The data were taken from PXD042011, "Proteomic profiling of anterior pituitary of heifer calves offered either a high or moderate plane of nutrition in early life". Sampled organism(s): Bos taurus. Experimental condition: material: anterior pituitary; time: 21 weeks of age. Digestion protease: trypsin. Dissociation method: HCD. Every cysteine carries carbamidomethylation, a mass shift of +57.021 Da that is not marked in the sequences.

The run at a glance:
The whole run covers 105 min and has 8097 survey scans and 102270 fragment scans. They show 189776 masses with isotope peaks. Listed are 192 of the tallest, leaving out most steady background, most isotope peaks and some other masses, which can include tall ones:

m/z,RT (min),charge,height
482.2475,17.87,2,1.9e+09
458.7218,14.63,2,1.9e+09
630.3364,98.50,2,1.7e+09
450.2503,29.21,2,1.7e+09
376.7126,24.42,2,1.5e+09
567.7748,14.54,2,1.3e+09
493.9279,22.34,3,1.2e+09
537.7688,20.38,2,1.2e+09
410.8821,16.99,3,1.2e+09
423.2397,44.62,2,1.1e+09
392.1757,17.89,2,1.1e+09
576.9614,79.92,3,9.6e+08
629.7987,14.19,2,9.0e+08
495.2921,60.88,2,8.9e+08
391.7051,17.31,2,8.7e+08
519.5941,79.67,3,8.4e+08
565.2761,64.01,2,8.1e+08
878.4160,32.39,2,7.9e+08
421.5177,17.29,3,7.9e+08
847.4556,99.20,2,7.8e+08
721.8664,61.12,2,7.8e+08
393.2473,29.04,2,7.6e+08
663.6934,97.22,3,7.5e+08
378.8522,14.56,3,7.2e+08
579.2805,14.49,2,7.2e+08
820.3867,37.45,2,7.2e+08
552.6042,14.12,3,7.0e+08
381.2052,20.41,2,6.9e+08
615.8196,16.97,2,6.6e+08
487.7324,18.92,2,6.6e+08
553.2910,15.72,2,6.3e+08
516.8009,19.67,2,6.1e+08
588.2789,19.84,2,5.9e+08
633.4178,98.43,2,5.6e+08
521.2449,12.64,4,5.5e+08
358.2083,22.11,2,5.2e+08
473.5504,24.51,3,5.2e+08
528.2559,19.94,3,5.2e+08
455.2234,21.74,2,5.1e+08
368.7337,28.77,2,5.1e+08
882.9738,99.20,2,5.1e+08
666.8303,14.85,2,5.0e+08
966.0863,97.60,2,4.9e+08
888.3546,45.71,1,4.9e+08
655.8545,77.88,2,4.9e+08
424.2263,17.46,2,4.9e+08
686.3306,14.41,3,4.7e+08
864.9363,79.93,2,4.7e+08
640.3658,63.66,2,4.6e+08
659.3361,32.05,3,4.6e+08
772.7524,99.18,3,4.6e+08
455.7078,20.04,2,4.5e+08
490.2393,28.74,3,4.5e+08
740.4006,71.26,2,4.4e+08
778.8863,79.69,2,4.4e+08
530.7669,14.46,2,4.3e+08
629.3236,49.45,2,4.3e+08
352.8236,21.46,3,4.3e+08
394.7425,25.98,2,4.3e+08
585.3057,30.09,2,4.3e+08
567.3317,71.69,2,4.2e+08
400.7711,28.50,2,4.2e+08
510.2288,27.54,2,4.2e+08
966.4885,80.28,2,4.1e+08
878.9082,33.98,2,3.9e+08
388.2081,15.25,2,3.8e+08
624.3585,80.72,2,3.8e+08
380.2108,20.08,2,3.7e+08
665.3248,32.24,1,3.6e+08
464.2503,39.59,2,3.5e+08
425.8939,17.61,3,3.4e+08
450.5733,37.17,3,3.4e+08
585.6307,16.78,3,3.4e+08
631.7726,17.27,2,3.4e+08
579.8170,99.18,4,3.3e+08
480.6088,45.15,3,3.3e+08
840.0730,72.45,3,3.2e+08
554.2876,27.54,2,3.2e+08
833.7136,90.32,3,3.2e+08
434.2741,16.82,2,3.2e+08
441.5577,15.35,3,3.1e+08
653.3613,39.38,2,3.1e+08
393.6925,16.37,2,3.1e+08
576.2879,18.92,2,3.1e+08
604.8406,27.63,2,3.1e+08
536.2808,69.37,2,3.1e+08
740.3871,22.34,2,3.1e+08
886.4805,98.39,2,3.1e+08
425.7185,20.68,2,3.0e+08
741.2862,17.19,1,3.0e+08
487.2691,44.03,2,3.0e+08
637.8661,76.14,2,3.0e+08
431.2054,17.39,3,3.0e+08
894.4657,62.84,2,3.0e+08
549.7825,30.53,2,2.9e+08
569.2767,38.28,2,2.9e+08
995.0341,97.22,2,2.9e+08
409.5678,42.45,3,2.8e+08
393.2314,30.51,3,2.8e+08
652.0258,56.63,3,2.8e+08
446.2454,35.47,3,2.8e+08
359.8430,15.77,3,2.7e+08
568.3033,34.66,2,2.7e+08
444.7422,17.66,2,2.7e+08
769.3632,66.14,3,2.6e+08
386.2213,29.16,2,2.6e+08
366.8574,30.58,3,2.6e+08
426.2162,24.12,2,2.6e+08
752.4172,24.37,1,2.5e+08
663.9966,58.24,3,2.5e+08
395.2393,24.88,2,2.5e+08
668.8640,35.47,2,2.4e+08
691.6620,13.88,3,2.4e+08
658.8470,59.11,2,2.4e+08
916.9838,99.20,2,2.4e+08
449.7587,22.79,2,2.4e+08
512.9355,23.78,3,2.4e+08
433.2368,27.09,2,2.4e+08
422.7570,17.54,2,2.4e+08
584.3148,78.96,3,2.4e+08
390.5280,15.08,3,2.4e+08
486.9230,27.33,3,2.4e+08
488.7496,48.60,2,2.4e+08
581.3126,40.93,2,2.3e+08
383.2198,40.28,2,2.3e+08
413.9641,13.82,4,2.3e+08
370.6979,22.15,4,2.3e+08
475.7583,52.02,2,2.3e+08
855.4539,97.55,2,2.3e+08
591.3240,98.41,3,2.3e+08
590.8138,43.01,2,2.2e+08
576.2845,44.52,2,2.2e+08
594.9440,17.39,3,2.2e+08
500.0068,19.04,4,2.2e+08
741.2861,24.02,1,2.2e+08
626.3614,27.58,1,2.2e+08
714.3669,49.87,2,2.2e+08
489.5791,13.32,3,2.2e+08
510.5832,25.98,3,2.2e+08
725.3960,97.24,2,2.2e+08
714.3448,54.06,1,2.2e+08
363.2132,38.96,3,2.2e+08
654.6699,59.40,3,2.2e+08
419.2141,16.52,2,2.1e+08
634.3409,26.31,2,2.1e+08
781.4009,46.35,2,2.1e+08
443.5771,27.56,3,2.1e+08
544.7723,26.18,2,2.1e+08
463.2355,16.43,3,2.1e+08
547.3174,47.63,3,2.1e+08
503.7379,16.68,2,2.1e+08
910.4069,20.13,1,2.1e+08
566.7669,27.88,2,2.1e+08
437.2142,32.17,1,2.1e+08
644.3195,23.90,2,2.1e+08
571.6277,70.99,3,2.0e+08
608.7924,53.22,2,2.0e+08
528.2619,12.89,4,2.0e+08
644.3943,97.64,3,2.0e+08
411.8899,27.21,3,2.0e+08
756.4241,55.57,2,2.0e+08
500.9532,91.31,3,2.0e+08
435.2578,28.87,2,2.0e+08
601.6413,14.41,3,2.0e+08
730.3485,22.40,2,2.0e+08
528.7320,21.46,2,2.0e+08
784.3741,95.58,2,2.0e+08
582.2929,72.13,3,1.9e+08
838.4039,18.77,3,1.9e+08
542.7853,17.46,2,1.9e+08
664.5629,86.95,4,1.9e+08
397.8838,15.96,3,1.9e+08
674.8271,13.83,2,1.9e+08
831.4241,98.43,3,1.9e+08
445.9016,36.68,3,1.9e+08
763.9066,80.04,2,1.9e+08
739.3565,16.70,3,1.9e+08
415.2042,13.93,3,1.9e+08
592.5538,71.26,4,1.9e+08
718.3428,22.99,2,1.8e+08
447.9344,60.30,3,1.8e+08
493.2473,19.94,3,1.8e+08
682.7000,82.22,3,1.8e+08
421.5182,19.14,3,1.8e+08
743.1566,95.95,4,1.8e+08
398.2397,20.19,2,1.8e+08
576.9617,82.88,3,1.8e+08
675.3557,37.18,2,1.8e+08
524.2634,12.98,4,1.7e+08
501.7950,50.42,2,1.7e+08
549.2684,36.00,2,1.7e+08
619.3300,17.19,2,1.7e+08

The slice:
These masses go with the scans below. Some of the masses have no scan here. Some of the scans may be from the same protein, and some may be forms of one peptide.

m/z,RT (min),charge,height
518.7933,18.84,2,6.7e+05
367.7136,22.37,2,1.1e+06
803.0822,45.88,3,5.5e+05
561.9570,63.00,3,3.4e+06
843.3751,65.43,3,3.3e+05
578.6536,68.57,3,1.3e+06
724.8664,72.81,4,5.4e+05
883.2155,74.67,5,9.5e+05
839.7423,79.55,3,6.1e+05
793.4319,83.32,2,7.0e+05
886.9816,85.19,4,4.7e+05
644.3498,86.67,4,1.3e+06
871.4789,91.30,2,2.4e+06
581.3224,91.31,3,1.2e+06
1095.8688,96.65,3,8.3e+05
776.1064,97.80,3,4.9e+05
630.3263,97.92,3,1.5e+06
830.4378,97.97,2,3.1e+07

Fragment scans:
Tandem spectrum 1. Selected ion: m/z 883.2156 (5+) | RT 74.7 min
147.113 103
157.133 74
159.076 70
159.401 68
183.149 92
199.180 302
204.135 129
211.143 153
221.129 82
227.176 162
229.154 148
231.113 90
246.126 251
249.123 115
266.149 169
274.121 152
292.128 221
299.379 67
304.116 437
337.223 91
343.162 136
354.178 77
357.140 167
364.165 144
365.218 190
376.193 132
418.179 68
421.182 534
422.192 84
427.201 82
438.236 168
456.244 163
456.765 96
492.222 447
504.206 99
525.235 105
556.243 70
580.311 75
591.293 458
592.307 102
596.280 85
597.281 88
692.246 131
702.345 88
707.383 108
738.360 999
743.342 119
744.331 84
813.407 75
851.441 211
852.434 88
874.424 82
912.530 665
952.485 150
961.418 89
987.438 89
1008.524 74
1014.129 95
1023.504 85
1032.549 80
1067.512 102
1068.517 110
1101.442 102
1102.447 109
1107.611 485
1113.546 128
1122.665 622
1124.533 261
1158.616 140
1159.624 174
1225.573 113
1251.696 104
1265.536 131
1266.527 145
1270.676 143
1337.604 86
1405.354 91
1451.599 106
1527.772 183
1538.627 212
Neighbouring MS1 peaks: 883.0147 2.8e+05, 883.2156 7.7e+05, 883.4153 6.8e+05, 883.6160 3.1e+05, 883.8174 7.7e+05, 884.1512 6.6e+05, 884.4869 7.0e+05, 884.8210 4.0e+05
Peak identities:
147.113  y(1)
204.135  y(2)
246.126  a(2)
266.149  internal PPA
274.121  b(2)
364.165  y(3)
365.218  internal PPAV
421.182  y(4)
492.222  y(5)
591.293  y(6)
738.360  y(7)
851.441  y(8)
952.485  y(9)
1067.512  y(10)
1068.517  y(10) 13C
1101.442  b(10)
1102.447  b(10) 13C
1124.533  y(11)
1225.573  y(12)
1337.604  b(23)++
Best candidate: CLSTPCHTSGHICYFVTKPNSPEPPAVFTGDTLFVAGCGK picked at isotope +2
Confidence in the match: fairly confident, 90%
From: Hydroxyacylglutathione hydrolase, mitochondrial (HAGH, Q3B7M2)

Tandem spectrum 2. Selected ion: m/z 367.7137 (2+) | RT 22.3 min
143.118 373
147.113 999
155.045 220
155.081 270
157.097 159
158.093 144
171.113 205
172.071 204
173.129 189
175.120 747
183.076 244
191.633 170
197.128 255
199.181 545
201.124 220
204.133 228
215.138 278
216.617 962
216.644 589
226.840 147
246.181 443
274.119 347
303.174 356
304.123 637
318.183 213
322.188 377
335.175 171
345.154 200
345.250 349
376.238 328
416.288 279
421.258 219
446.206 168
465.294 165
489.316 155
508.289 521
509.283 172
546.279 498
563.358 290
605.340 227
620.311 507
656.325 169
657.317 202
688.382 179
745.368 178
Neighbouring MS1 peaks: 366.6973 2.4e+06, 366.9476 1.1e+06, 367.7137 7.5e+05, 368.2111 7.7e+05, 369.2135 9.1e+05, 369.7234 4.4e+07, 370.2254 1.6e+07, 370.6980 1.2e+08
Peak identities:
147.113  y(1)
155.045  b(2)-NH3
172.071  b(2)
246.181  y(2)
345.250  y(3)
416.288  y(4)
563.358  y(5)
Best candidate: GNFAVVK
Confidence in the match: confident, 98%
From: non-specific serine/threonine protein kinase (DCLK1, A0ABI0NV47)

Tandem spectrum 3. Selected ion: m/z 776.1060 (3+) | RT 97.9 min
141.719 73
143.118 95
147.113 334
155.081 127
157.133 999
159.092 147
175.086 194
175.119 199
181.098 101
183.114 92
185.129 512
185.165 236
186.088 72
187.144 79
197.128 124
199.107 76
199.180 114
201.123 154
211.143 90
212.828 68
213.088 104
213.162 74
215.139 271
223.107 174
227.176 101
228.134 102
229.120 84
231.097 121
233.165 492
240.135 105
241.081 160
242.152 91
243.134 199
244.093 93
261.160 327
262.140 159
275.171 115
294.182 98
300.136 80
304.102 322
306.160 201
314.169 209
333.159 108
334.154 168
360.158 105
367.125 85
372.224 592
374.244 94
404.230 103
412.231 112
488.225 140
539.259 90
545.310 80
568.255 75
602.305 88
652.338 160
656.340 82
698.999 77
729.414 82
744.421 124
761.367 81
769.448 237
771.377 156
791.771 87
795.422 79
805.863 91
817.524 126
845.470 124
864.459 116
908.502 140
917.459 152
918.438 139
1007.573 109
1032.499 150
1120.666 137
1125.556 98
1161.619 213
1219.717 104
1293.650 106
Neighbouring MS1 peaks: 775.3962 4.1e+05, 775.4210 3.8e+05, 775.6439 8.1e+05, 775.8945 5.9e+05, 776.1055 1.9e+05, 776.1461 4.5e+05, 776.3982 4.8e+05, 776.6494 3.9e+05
Peak identities:
147.113  y(1)
197.128  y(3)++
233.165  a(2)
261.160  b(2)
294.182  y(2)
374.244  b(3)
864.459  y(7)
1161.619  y(10)
Best candidate: FIIIPLHSLMPTVNQTQVFK
Confidence in the match: fairly confident, 90%
From: ATP-dependent DNA/RNA helicase DHX36 (DHX36, Q05B79)

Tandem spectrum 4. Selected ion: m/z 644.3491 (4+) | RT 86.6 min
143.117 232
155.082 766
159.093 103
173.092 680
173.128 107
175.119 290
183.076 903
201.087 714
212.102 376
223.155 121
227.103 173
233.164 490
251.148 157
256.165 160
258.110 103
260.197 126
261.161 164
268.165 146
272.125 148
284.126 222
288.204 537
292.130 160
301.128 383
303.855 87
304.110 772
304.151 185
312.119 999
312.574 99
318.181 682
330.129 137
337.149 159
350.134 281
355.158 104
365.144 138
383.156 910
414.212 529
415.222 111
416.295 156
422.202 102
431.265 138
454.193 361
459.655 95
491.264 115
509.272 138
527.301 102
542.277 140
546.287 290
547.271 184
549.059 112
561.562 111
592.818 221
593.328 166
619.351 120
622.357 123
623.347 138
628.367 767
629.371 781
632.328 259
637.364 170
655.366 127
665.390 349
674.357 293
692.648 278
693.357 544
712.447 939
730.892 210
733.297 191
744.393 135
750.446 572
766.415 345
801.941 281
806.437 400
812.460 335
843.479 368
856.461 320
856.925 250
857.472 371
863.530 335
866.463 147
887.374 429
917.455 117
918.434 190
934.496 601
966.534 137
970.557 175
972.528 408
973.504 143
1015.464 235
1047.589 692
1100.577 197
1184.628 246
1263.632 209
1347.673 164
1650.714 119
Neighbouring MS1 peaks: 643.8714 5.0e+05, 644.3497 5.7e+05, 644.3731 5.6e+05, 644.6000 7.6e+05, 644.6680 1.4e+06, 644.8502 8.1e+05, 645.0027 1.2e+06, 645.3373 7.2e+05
Peak identities:
416.295  y(3)
542.277  y(9)-NH3++
619.351  b(6)-H2O
632.328  y(10)++
637.364  b(6)
712.447  y(6)
750.446  b(7)
801.941  b(14)++
843.479  y(7)
863.530  b(8)
866.463  b(15)++
972.528  y(8)
1100.577  y(9)
1263.632  y(10)
Best candidate: LKPNPSLIFSDVYQEMPAQLRK
Confidence in the match: fairly confident, 90%
From: 2-oxoisovalerate dehydrogenase subunit alpha, mitochondrial (BCKDHA, P11178)
Likely also present: EAEAAIYHLQLFEELR, 3+, precursor 644.67. Ions: y(1) 175.119, b(2) 201.087, b(3) 330.129, y(4) 546.287, y(5) 693.357, y(6) 806.437, y(7) 934.496, y(9) 1184.628

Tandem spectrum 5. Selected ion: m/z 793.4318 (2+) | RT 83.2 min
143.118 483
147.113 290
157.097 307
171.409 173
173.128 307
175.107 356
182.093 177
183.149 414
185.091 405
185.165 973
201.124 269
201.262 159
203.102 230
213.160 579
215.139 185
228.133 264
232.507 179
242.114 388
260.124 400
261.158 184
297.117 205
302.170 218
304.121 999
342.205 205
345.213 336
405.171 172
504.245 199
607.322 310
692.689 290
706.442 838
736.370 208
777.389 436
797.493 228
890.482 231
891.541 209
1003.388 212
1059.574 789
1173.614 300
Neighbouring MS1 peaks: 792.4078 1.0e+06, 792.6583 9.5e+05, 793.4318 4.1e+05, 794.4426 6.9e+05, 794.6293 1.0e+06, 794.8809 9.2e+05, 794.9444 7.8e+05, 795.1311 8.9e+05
Peak identities:
147.113  y(1)
185.165  a(2)
201.124  y(2)-NH3
213.160  b(2)
342.205  b(3)
607.322  y(6)
736.370  y(7)
1059.574  y(10)
1173.614  y(11)
Best candidate: IVEANPLLEAFGNAK
Confidence in the match: confident, 99%
From: Unconventional myosin-VI (MYO6, E1BPK6)

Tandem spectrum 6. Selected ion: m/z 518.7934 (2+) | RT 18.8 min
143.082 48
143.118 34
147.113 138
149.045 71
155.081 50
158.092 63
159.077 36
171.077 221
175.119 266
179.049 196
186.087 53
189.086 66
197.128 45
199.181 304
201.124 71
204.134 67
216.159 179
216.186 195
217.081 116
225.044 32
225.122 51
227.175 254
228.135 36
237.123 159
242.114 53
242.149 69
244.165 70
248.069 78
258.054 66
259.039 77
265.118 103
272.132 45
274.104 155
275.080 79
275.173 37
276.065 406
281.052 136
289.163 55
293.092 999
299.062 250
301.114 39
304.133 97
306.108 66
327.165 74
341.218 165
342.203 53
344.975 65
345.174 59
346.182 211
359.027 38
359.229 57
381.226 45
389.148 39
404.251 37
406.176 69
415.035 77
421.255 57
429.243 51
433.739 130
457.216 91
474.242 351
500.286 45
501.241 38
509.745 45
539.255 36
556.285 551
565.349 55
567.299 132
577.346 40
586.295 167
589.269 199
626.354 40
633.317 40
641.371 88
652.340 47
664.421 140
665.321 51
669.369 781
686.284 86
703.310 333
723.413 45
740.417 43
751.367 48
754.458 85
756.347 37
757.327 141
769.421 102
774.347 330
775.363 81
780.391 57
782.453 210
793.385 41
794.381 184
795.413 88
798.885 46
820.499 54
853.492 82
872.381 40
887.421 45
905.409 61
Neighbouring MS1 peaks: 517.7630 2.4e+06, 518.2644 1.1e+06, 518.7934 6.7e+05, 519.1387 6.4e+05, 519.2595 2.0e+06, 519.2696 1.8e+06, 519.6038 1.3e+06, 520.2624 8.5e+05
Peak identities:
147.113  y(1)
189.086  a(2)
217.081  b(2)
244.165  y(2)
274.104  b(3)
381.226  y(3)
565.349  y(5)
664.421  y(6)
820.499  y(8)
Best candidate: TDGVVAIHPK
Confidence in the match: fairly confident, 90%
From: ATP-dependent DNA/RNA helicase DHX36 (DHX36, Q05B79)
Likely also present: NGRVEIIANDQGNR, 3+, precursor 519.27. Ions: y(1) 175.119, y(2) 289.163, y(3) 346.182, y(4) 474.242, b(5) 556.285, y(5) 589.269, b(6) 669.369, y(6) 703.310, y(7) 774.347, b(7) 782.453, b(8) 853.492

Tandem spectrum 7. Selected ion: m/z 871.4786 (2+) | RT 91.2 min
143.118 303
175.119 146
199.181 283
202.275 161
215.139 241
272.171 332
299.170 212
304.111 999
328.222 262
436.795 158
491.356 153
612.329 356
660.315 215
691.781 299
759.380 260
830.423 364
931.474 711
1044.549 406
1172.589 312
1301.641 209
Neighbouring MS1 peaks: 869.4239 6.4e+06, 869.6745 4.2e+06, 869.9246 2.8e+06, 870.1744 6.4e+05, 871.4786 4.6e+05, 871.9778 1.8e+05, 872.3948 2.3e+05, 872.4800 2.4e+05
Peak identities:
175.119  y(1)
199.181  a(2)
215.139  internal LT
272.171  y(2)
328.222  b(3)
660.315  y(6)
759.380  y(7)
830.423  y(8)
931.474  y(9)
1044.549  y(10)
1172.589  y(11)
1301.641  y(12)
Best candidate: LLTLEQLTAVEMGAPR
Confidence in the match: confident, 99%
From: U8 snoRNA-decapping enzyme (NUDT16, A1A4Q9)

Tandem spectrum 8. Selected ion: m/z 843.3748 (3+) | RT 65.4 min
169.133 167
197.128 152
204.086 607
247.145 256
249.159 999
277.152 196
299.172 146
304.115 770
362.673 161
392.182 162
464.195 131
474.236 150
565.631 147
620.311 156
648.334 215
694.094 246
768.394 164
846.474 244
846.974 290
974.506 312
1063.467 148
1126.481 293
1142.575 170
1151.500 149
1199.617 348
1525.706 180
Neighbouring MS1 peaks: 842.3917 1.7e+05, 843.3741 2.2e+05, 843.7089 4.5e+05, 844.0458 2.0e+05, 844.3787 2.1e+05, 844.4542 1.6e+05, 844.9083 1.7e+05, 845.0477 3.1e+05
Peak identities:
249.159  a(2)
277.152  b(2)
392.182  b(3)
648.334  y(6)
1126.481  y(19)++
1151.500  y(10)
Best candidate: LYDEDDLDRLEQMEDSEGTVR
Confidence in the match: tentative, 60%
Other possibilities: something unlisted [tentative, 40%]
From: PPFIA binding protein 1 (PPFIBP1, F1MQQ8), if the peptide is right

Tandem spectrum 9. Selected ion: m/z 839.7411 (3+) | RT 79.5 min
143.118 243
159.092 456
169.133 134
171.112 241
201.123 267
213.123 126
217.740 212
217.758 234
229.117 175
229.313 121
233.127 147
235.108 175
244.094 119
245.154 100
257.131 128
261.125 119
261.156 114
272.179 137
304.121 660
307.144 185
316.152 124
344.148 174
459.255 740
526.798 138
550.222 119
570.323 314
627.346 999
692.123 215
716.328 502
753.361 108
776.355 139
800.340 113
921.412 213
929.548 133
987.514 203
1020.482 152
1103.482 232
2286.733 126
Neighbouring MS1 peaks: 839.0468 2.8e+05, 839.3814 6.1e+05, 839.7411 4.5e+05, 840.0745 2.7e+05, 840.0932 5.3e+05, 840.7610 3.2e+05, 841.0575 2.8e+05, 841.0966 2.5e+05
Peak identities:
201.123  b(2)
261.156  y(3)
987.514  b(11)
Best candidate: VTVGGEKGTASPPTQ[Deamidated]GCGAGGLGSGAGGK picked at isotope +1
Confidence in the match: tentative, 50%
Other possibilities: VTVGGEKGTASPPTQGCGAGGLGSGAGGK picked at isotope +2 [doubtful, 10%]; something unlisted [tentative, 40%]
From: ADAM metallopeptidase domain 15 (ADAM15, A0A3Q1LJS3), if the peptide is right

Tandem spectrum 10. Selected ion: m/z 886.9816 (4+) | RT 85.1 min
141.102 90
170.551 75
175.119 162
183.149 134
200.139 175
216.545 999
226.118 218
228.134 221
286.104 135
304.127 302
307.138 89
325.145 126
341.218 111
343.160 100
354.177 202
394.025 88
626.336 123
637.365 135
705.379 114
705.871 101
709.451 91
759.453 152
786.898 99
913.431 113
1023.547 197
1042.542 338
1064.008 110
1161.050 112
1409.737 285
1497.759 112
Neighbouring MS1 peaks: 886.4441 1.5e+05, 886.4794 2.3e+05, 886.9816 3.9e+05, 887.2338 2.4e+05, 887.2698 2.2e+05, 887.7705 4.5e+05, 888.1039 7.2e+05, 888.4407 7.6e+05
Peak identities:
175.119  y(1)
343.160  internal PASS
354.177  internal PQQ
626.336  y(6)
637.365  internal PQQIGI
705.379  y(14)++
1023.547  y(20)++
1042.542  b(9)
1409.737  y(14)
1497.759  b(14)
Best candidate: LEGEFKQPIPASSLPQQIGIPASSLTQVVHSAGR picked at isotope +2
Confidence in the match: tentative, 60%
Other possibilities: something unlisted [tentative, 40%]
From: non-specific serine/threonine protein kinase (WNK1, E1BN63), if the peptide is right

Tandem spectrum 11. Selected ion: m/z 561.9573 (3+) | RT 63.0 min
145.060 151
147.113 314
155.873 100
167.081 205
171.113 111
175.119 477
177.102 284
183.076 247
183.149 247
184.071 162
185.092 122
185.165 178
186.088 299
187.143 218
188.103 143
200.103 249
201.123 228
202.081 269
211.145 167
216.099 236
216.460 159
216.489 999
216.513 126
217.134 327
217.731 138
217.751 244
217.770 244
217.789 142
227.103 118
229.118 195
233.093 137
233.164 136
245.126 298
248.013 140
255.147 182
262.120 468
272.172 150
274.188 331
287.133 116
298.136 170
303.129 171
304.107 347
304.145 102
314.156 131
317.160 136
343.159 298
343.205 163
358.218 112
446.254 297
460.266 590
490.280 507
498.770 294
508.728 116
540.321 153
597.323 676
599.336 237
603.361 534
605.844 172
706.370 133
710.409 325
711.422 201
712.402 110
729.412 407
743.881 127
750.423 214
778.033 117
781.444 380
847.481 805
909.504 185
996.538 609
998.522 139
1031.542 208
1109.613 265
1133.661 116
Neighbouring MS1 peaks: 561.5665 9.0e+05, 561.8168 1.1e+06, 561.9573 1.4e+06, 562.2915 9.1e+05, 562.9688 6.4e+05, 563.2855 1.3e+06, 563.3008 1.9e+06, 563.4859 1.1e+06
Peak identities:
175.119  y(1)
184.071  internal GGS-H2O
186.088  b(3)
202.081  internal GGS
274.188  y(2)
287.133  internal SQA
303.129  internal SNT
460.266  y(3)
498.770  y(8)++
597.323  y(4)
605.844  y(10)++
706.370  y(12)++
710.409  y(5)
781.444  y(6)
909.504  y(7)
996.538  y(8)
1109.613  y(9)
Best candidate: AGGSSNTLSQALHWVR
Confidence in the match: confident, 99%
From: Lipase maturation factor 2 (LMF2, A1L504)
Likely also present: KAPPRPGPVPEAAQPFLFAPR, 4+, precursor 561.57. Ions: y(2) 272.172, y(3) 343.205, y(4) 490.280, y(5) 603.361, y(7) 847.481

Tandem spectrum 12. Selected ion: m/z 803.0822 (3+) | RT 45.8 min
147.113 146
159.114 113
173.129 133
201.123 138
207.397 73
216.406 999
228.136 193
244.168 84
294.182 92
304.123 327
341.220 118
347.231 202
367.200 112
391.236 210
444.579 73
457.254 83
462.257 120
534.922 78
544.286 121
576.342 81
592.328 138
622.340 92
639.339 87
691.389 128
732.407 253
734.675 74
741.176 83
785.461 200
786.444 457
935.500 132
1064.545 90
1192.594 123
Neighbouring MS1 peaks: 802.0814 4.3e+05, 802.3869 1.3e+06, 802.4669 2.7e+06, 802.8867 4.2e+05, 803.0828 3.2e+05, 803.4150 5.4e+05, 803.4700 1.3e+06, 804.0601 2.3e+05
Peak identities:
341.220  b(3)
592.328  b(5)
691.389  b(6)
732.407  y(6)
Best candidate: LVQNHVPSYPFHQQPPTYVR
Confidence in the match: tentative, 60%
Other possibilities: something unlisted [tentative, 40%]
From: Lipase maturation factor 2 (LMF2, A1L504), if the peptide is right

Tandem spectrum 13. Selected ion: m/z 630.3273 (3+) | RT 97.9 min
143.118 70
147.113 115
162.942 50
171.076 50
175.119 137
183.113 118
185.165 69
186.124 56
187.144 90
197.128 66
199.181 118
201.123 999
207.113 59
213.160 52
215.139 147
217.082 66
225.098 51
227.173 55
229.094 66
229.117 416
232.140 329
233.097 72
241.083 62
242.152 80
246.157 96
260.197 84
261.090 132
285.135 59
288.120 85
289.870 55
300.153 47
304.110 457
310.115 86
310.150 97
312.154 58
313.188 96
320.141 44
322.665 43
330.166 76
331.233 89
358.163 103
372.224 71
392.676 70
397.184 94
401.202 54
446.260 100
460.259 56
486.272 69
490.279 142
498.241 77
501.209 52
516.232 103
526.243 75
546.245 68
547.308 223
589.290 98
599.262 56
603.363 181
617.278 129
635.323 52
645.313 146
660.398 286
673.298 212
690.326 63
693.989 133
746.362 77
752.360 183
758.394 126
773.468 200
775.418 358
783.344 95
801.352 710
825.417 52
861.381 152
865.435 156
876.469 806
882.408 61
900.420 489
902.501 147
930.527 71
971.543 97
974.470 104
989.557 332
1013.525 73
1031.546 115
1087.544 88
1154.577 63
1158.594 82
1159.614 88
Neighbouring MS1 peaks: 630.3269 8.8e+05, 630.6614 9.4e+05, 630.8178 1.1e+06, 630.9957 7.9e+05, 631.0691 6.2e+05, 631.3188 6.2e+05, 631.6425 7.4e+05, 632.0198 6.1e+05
Peak identities:
147.113  y(1)
260.197  y(2)
288.120  internal TDA
300.153  internal DAI
310.150  b(3)
312.154  internal LTD-H2O
330.166  internal LTD
331.233  y(3)
397.184  b(4)
401.202  internal ITDA
446.260  y(4)
486.272  y(9)-H2O++
501.209  internal HSFE
526.243  b(5)-H2O
547.308  y(5)
660.398  y(6)
673.298  b(6)
758.394  y(7)-NH3
775.418  y(7)
783.344  b(7)-H2O
801.352  b(7)
876.469  y(8)
882.408  b(8)-H2O
900.420  b(8)
971.543  y(9)-H2O
989.557  y(9)
Best candidate: TAHSFEQVLTDITDAIK
Confidence in the match: confident, 99%
From: non-specific serine/threonine protein kinase (DCLK1, A0ABI0NV47)
Likely also present: DLEEGILALMR, 2+, precursor 630.34. Ions: y(1) 175.119, b(2) 229.117, b(3) 358.163, y(4) 490.279, y(5) 603.363, y(7) 773.468

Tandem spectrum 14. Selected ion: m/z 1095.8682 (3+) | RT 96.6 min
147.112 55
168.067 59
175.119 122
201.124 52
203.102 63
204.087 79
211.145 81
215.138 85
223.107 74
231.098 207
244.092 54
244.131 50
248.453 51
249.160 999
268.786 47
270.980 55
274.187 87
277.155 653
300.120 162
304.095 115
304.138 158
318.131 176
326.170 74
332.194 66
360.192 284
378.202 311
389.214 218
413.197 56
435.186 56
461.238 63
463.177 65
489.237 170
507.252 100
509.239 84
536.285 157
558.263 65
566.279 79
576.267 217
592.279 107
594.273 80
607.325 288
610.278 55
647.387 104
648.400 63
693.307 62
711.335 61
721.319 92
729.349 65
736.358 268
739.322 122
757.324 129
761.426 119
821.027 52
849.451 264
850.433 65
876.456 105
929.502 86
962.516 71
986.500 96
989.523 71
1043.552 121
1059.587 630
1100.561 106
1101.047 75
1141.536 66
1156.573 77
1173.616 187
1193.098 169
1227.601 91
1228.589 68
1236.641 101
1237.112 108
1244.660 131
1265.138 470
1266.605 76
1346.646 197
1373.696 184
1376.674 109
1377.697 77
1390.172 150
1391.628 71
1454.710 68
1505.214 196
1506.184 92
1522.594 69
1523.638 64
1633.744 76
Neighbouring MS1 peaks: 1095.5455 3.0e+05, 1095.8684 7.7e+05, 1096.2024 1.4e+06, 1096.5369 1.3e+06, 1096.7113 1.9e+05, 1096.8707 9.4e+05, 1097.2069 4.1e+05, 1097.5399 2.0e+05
Against scan 5, this peptide measures about 1699.73 Da heavier. The peaks in common include scan 5's y(1), y(6), y(7), y(10) and y(11).
Peak identities:
147.112  y(1)
201.124  y(2)-NH3
203.102  internal TE-CO
211.145  internal PL
215.138  internal LT
231.098  internal TE
244.092  internal QD
249.160  a(2)
277.155  b(2)
300.120  internal TES-H2O
318.131  internal TES
332.194  y(3)
360.192  b(3)-H2O
378.202  b(3)
389.214  y(4)
461.238  internal LEAF
489.237  b(4)-H2O
507.252  b(4)
536.285  y(5)
566.279  a(5)
576.267  b(5)-H2O
594.273  b(5)
607.325  y(6)
736.358  y(7)
739.322  b(6)-H2O
849.451  y(8)
962.516  y(9)
986.500  y(18)++
1059.587  y(10)
1100.561  y(20)++
1173.616  y(11)
1193.098  y(22)++
1227.601  y(23)-H2O++
1236.641  y(23)++
1244.660  y(12)
1265.138  y(24)++
1266.605  b(23)-H2O++
1346.646  y(25)++
1373.696  y(13)
1390.172  y(26)++
1454.710  y(27)++
1505.214  y(28)++
Best candidate: YLTESYGSGQDIDDRIVEANPLLEAFGNAK
Confidence in the match: confident, 99%
From: Unconventional myosin-VI (MYO6, E1BPK6)

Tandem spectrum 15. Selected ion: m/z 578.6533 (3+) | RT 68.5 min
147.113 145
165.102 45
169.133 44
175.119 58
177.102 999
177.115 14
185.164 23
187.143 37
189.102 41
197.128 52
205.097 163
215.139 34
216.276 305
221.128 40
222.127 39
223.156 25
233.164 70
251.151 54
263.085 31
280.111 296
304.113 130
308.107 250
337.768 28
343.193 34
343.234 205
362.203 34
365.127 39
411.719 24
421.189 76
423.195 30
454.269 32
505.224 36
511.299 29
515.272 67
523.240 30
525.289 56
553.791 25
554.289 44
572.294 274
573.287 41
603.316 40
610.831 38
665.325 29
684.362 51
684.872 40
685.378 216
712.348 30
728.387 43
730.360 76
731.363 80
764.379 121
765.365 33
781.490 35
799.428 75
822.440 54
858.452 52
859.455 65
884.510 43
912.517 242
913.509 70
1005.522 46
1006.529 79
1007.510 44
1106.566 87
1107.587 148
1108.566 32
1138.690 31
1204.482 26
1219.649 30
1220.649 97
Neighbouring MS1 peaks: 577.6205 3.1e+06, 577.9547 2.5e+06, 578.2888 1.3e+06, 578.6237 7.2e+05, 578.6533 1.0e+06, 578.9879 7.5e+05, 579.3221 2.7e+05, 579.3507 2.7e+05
Peak identities:
175.119  y(1)
343.193  y(6)++
411.719  y(7)++
515.272  y(4)
525.289  b(9)++
572.294  y(5)
603.316  y(11)-NH3++
685.378  y(6)
728.387  b(6)
799.428  b(7)
822.440  y(7)
912.517  b(8)
Best candidate: RLELSEALHLGPGWR
Confidence in the match: confident, 99%
From: U8 snoRNA-decapping enzyme (NUDT16, A1A4Q9)

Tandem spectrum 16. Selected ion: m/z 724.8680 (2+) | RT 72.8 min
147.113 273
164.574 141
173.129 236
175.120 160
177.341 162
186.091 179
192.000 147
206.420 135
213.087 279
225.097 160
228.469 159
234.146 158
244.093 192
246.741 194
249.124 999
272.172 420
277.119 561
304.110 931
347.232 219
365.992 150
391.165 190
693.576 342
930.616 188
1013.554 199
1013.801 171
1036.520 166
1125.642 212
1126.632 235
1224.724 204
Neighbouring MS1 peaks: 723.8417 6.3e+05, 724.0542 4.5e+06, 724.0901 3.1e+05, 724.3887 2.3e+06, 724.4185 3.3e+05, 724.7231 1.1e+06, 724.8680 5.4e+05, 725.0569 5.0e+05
Peak identities: -
Best candidate: no reliable match

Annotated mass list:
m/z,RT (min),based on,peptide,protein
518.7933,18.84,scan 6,TDGVVAIHPK,DHX36
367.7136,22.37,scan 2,GNFAVVK,DCLK1
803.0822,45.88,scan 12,LVQNHVPSYPFHQQPPTYVR (uncertain),"LMF2, if the peptide is right"
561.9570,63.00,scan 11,AGGSSNTLSQALHWVR,LMF2
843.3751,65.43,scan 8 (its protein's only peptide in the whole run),LYDEDDLDRLEQMEDSEGTVR (uncertain),"PPFIBP1, if the peptide is right (rests on one peptide)"
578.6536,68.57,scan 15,RLELSEALHLGPGWR,NUDT16
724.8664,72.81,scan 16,unlabelled,-
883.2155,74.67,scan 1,CLSTPCHTSGHICYFVTKPNSPEPPAVFTGDTLFVAGCGK picked at isotope +2,HAGH
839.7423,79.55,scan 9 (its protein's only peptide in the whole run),VTVGGEKGTASPPTQ[Deamidated]GCGAGGLGSGAGGK picked at isotope +1 (uncertain),"ADAM15, if the peptide is right (rests on one peptide)"
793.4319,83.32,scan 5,IVEANPLLEAFGNAK,MYO6
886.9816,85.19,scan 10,LEGEFKQPIPASSLPQQIGIPASSLTQVVHSAGR picked at isotope +2 (uncertain),"WNK1, if the peptide is right"
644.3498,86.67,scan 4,LKPNPSLIFSDVYQEMPAQLRK,BCKDHA
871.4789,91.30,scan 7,LLTLEQLTAVEMGAPR,NUDT16
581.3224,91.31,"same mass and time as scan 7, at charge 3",LLTLEQLTAVEMGAPR,NUDT16
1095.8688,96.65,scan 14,YLTESYGSGQDIDDRIVEANPLLEAFGNAK,MYO6
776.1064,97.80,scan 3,FIIIPLHSLMPTVNQTQVFK,DHX36
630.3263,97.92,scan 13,TAHSFEQVLTDITDAIK,DCLK1
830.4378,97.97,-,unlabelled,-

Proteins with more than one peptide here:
- Scans 2 and 13: 2 peptides of non-specific serine/threonine protein kinase (DCLK1, A0ABI0NV47). These scans cover residues 209-225 and 400-406 of its 741 residues.
- Scans 3 and 6: 2 peptides of ATP-dependent DNA/RNA helicase DHX36 (DHX36, Q05B79). These scans cover residues 521-540 and 865-874 of its 1010 residues.
- Scans 5 and 14: 2 peptides of Unconventional myosin-VI (MYO6, E1BPK6). These scans cover residues 167-196 of its 1295 residues.
- Scans 7 and 15: 2 peptides of U8 snoRNA-decapping enzyme (NUDT16, A1A4Q9). These scans cover residues 6-20 and 114-129 of its 195 residues.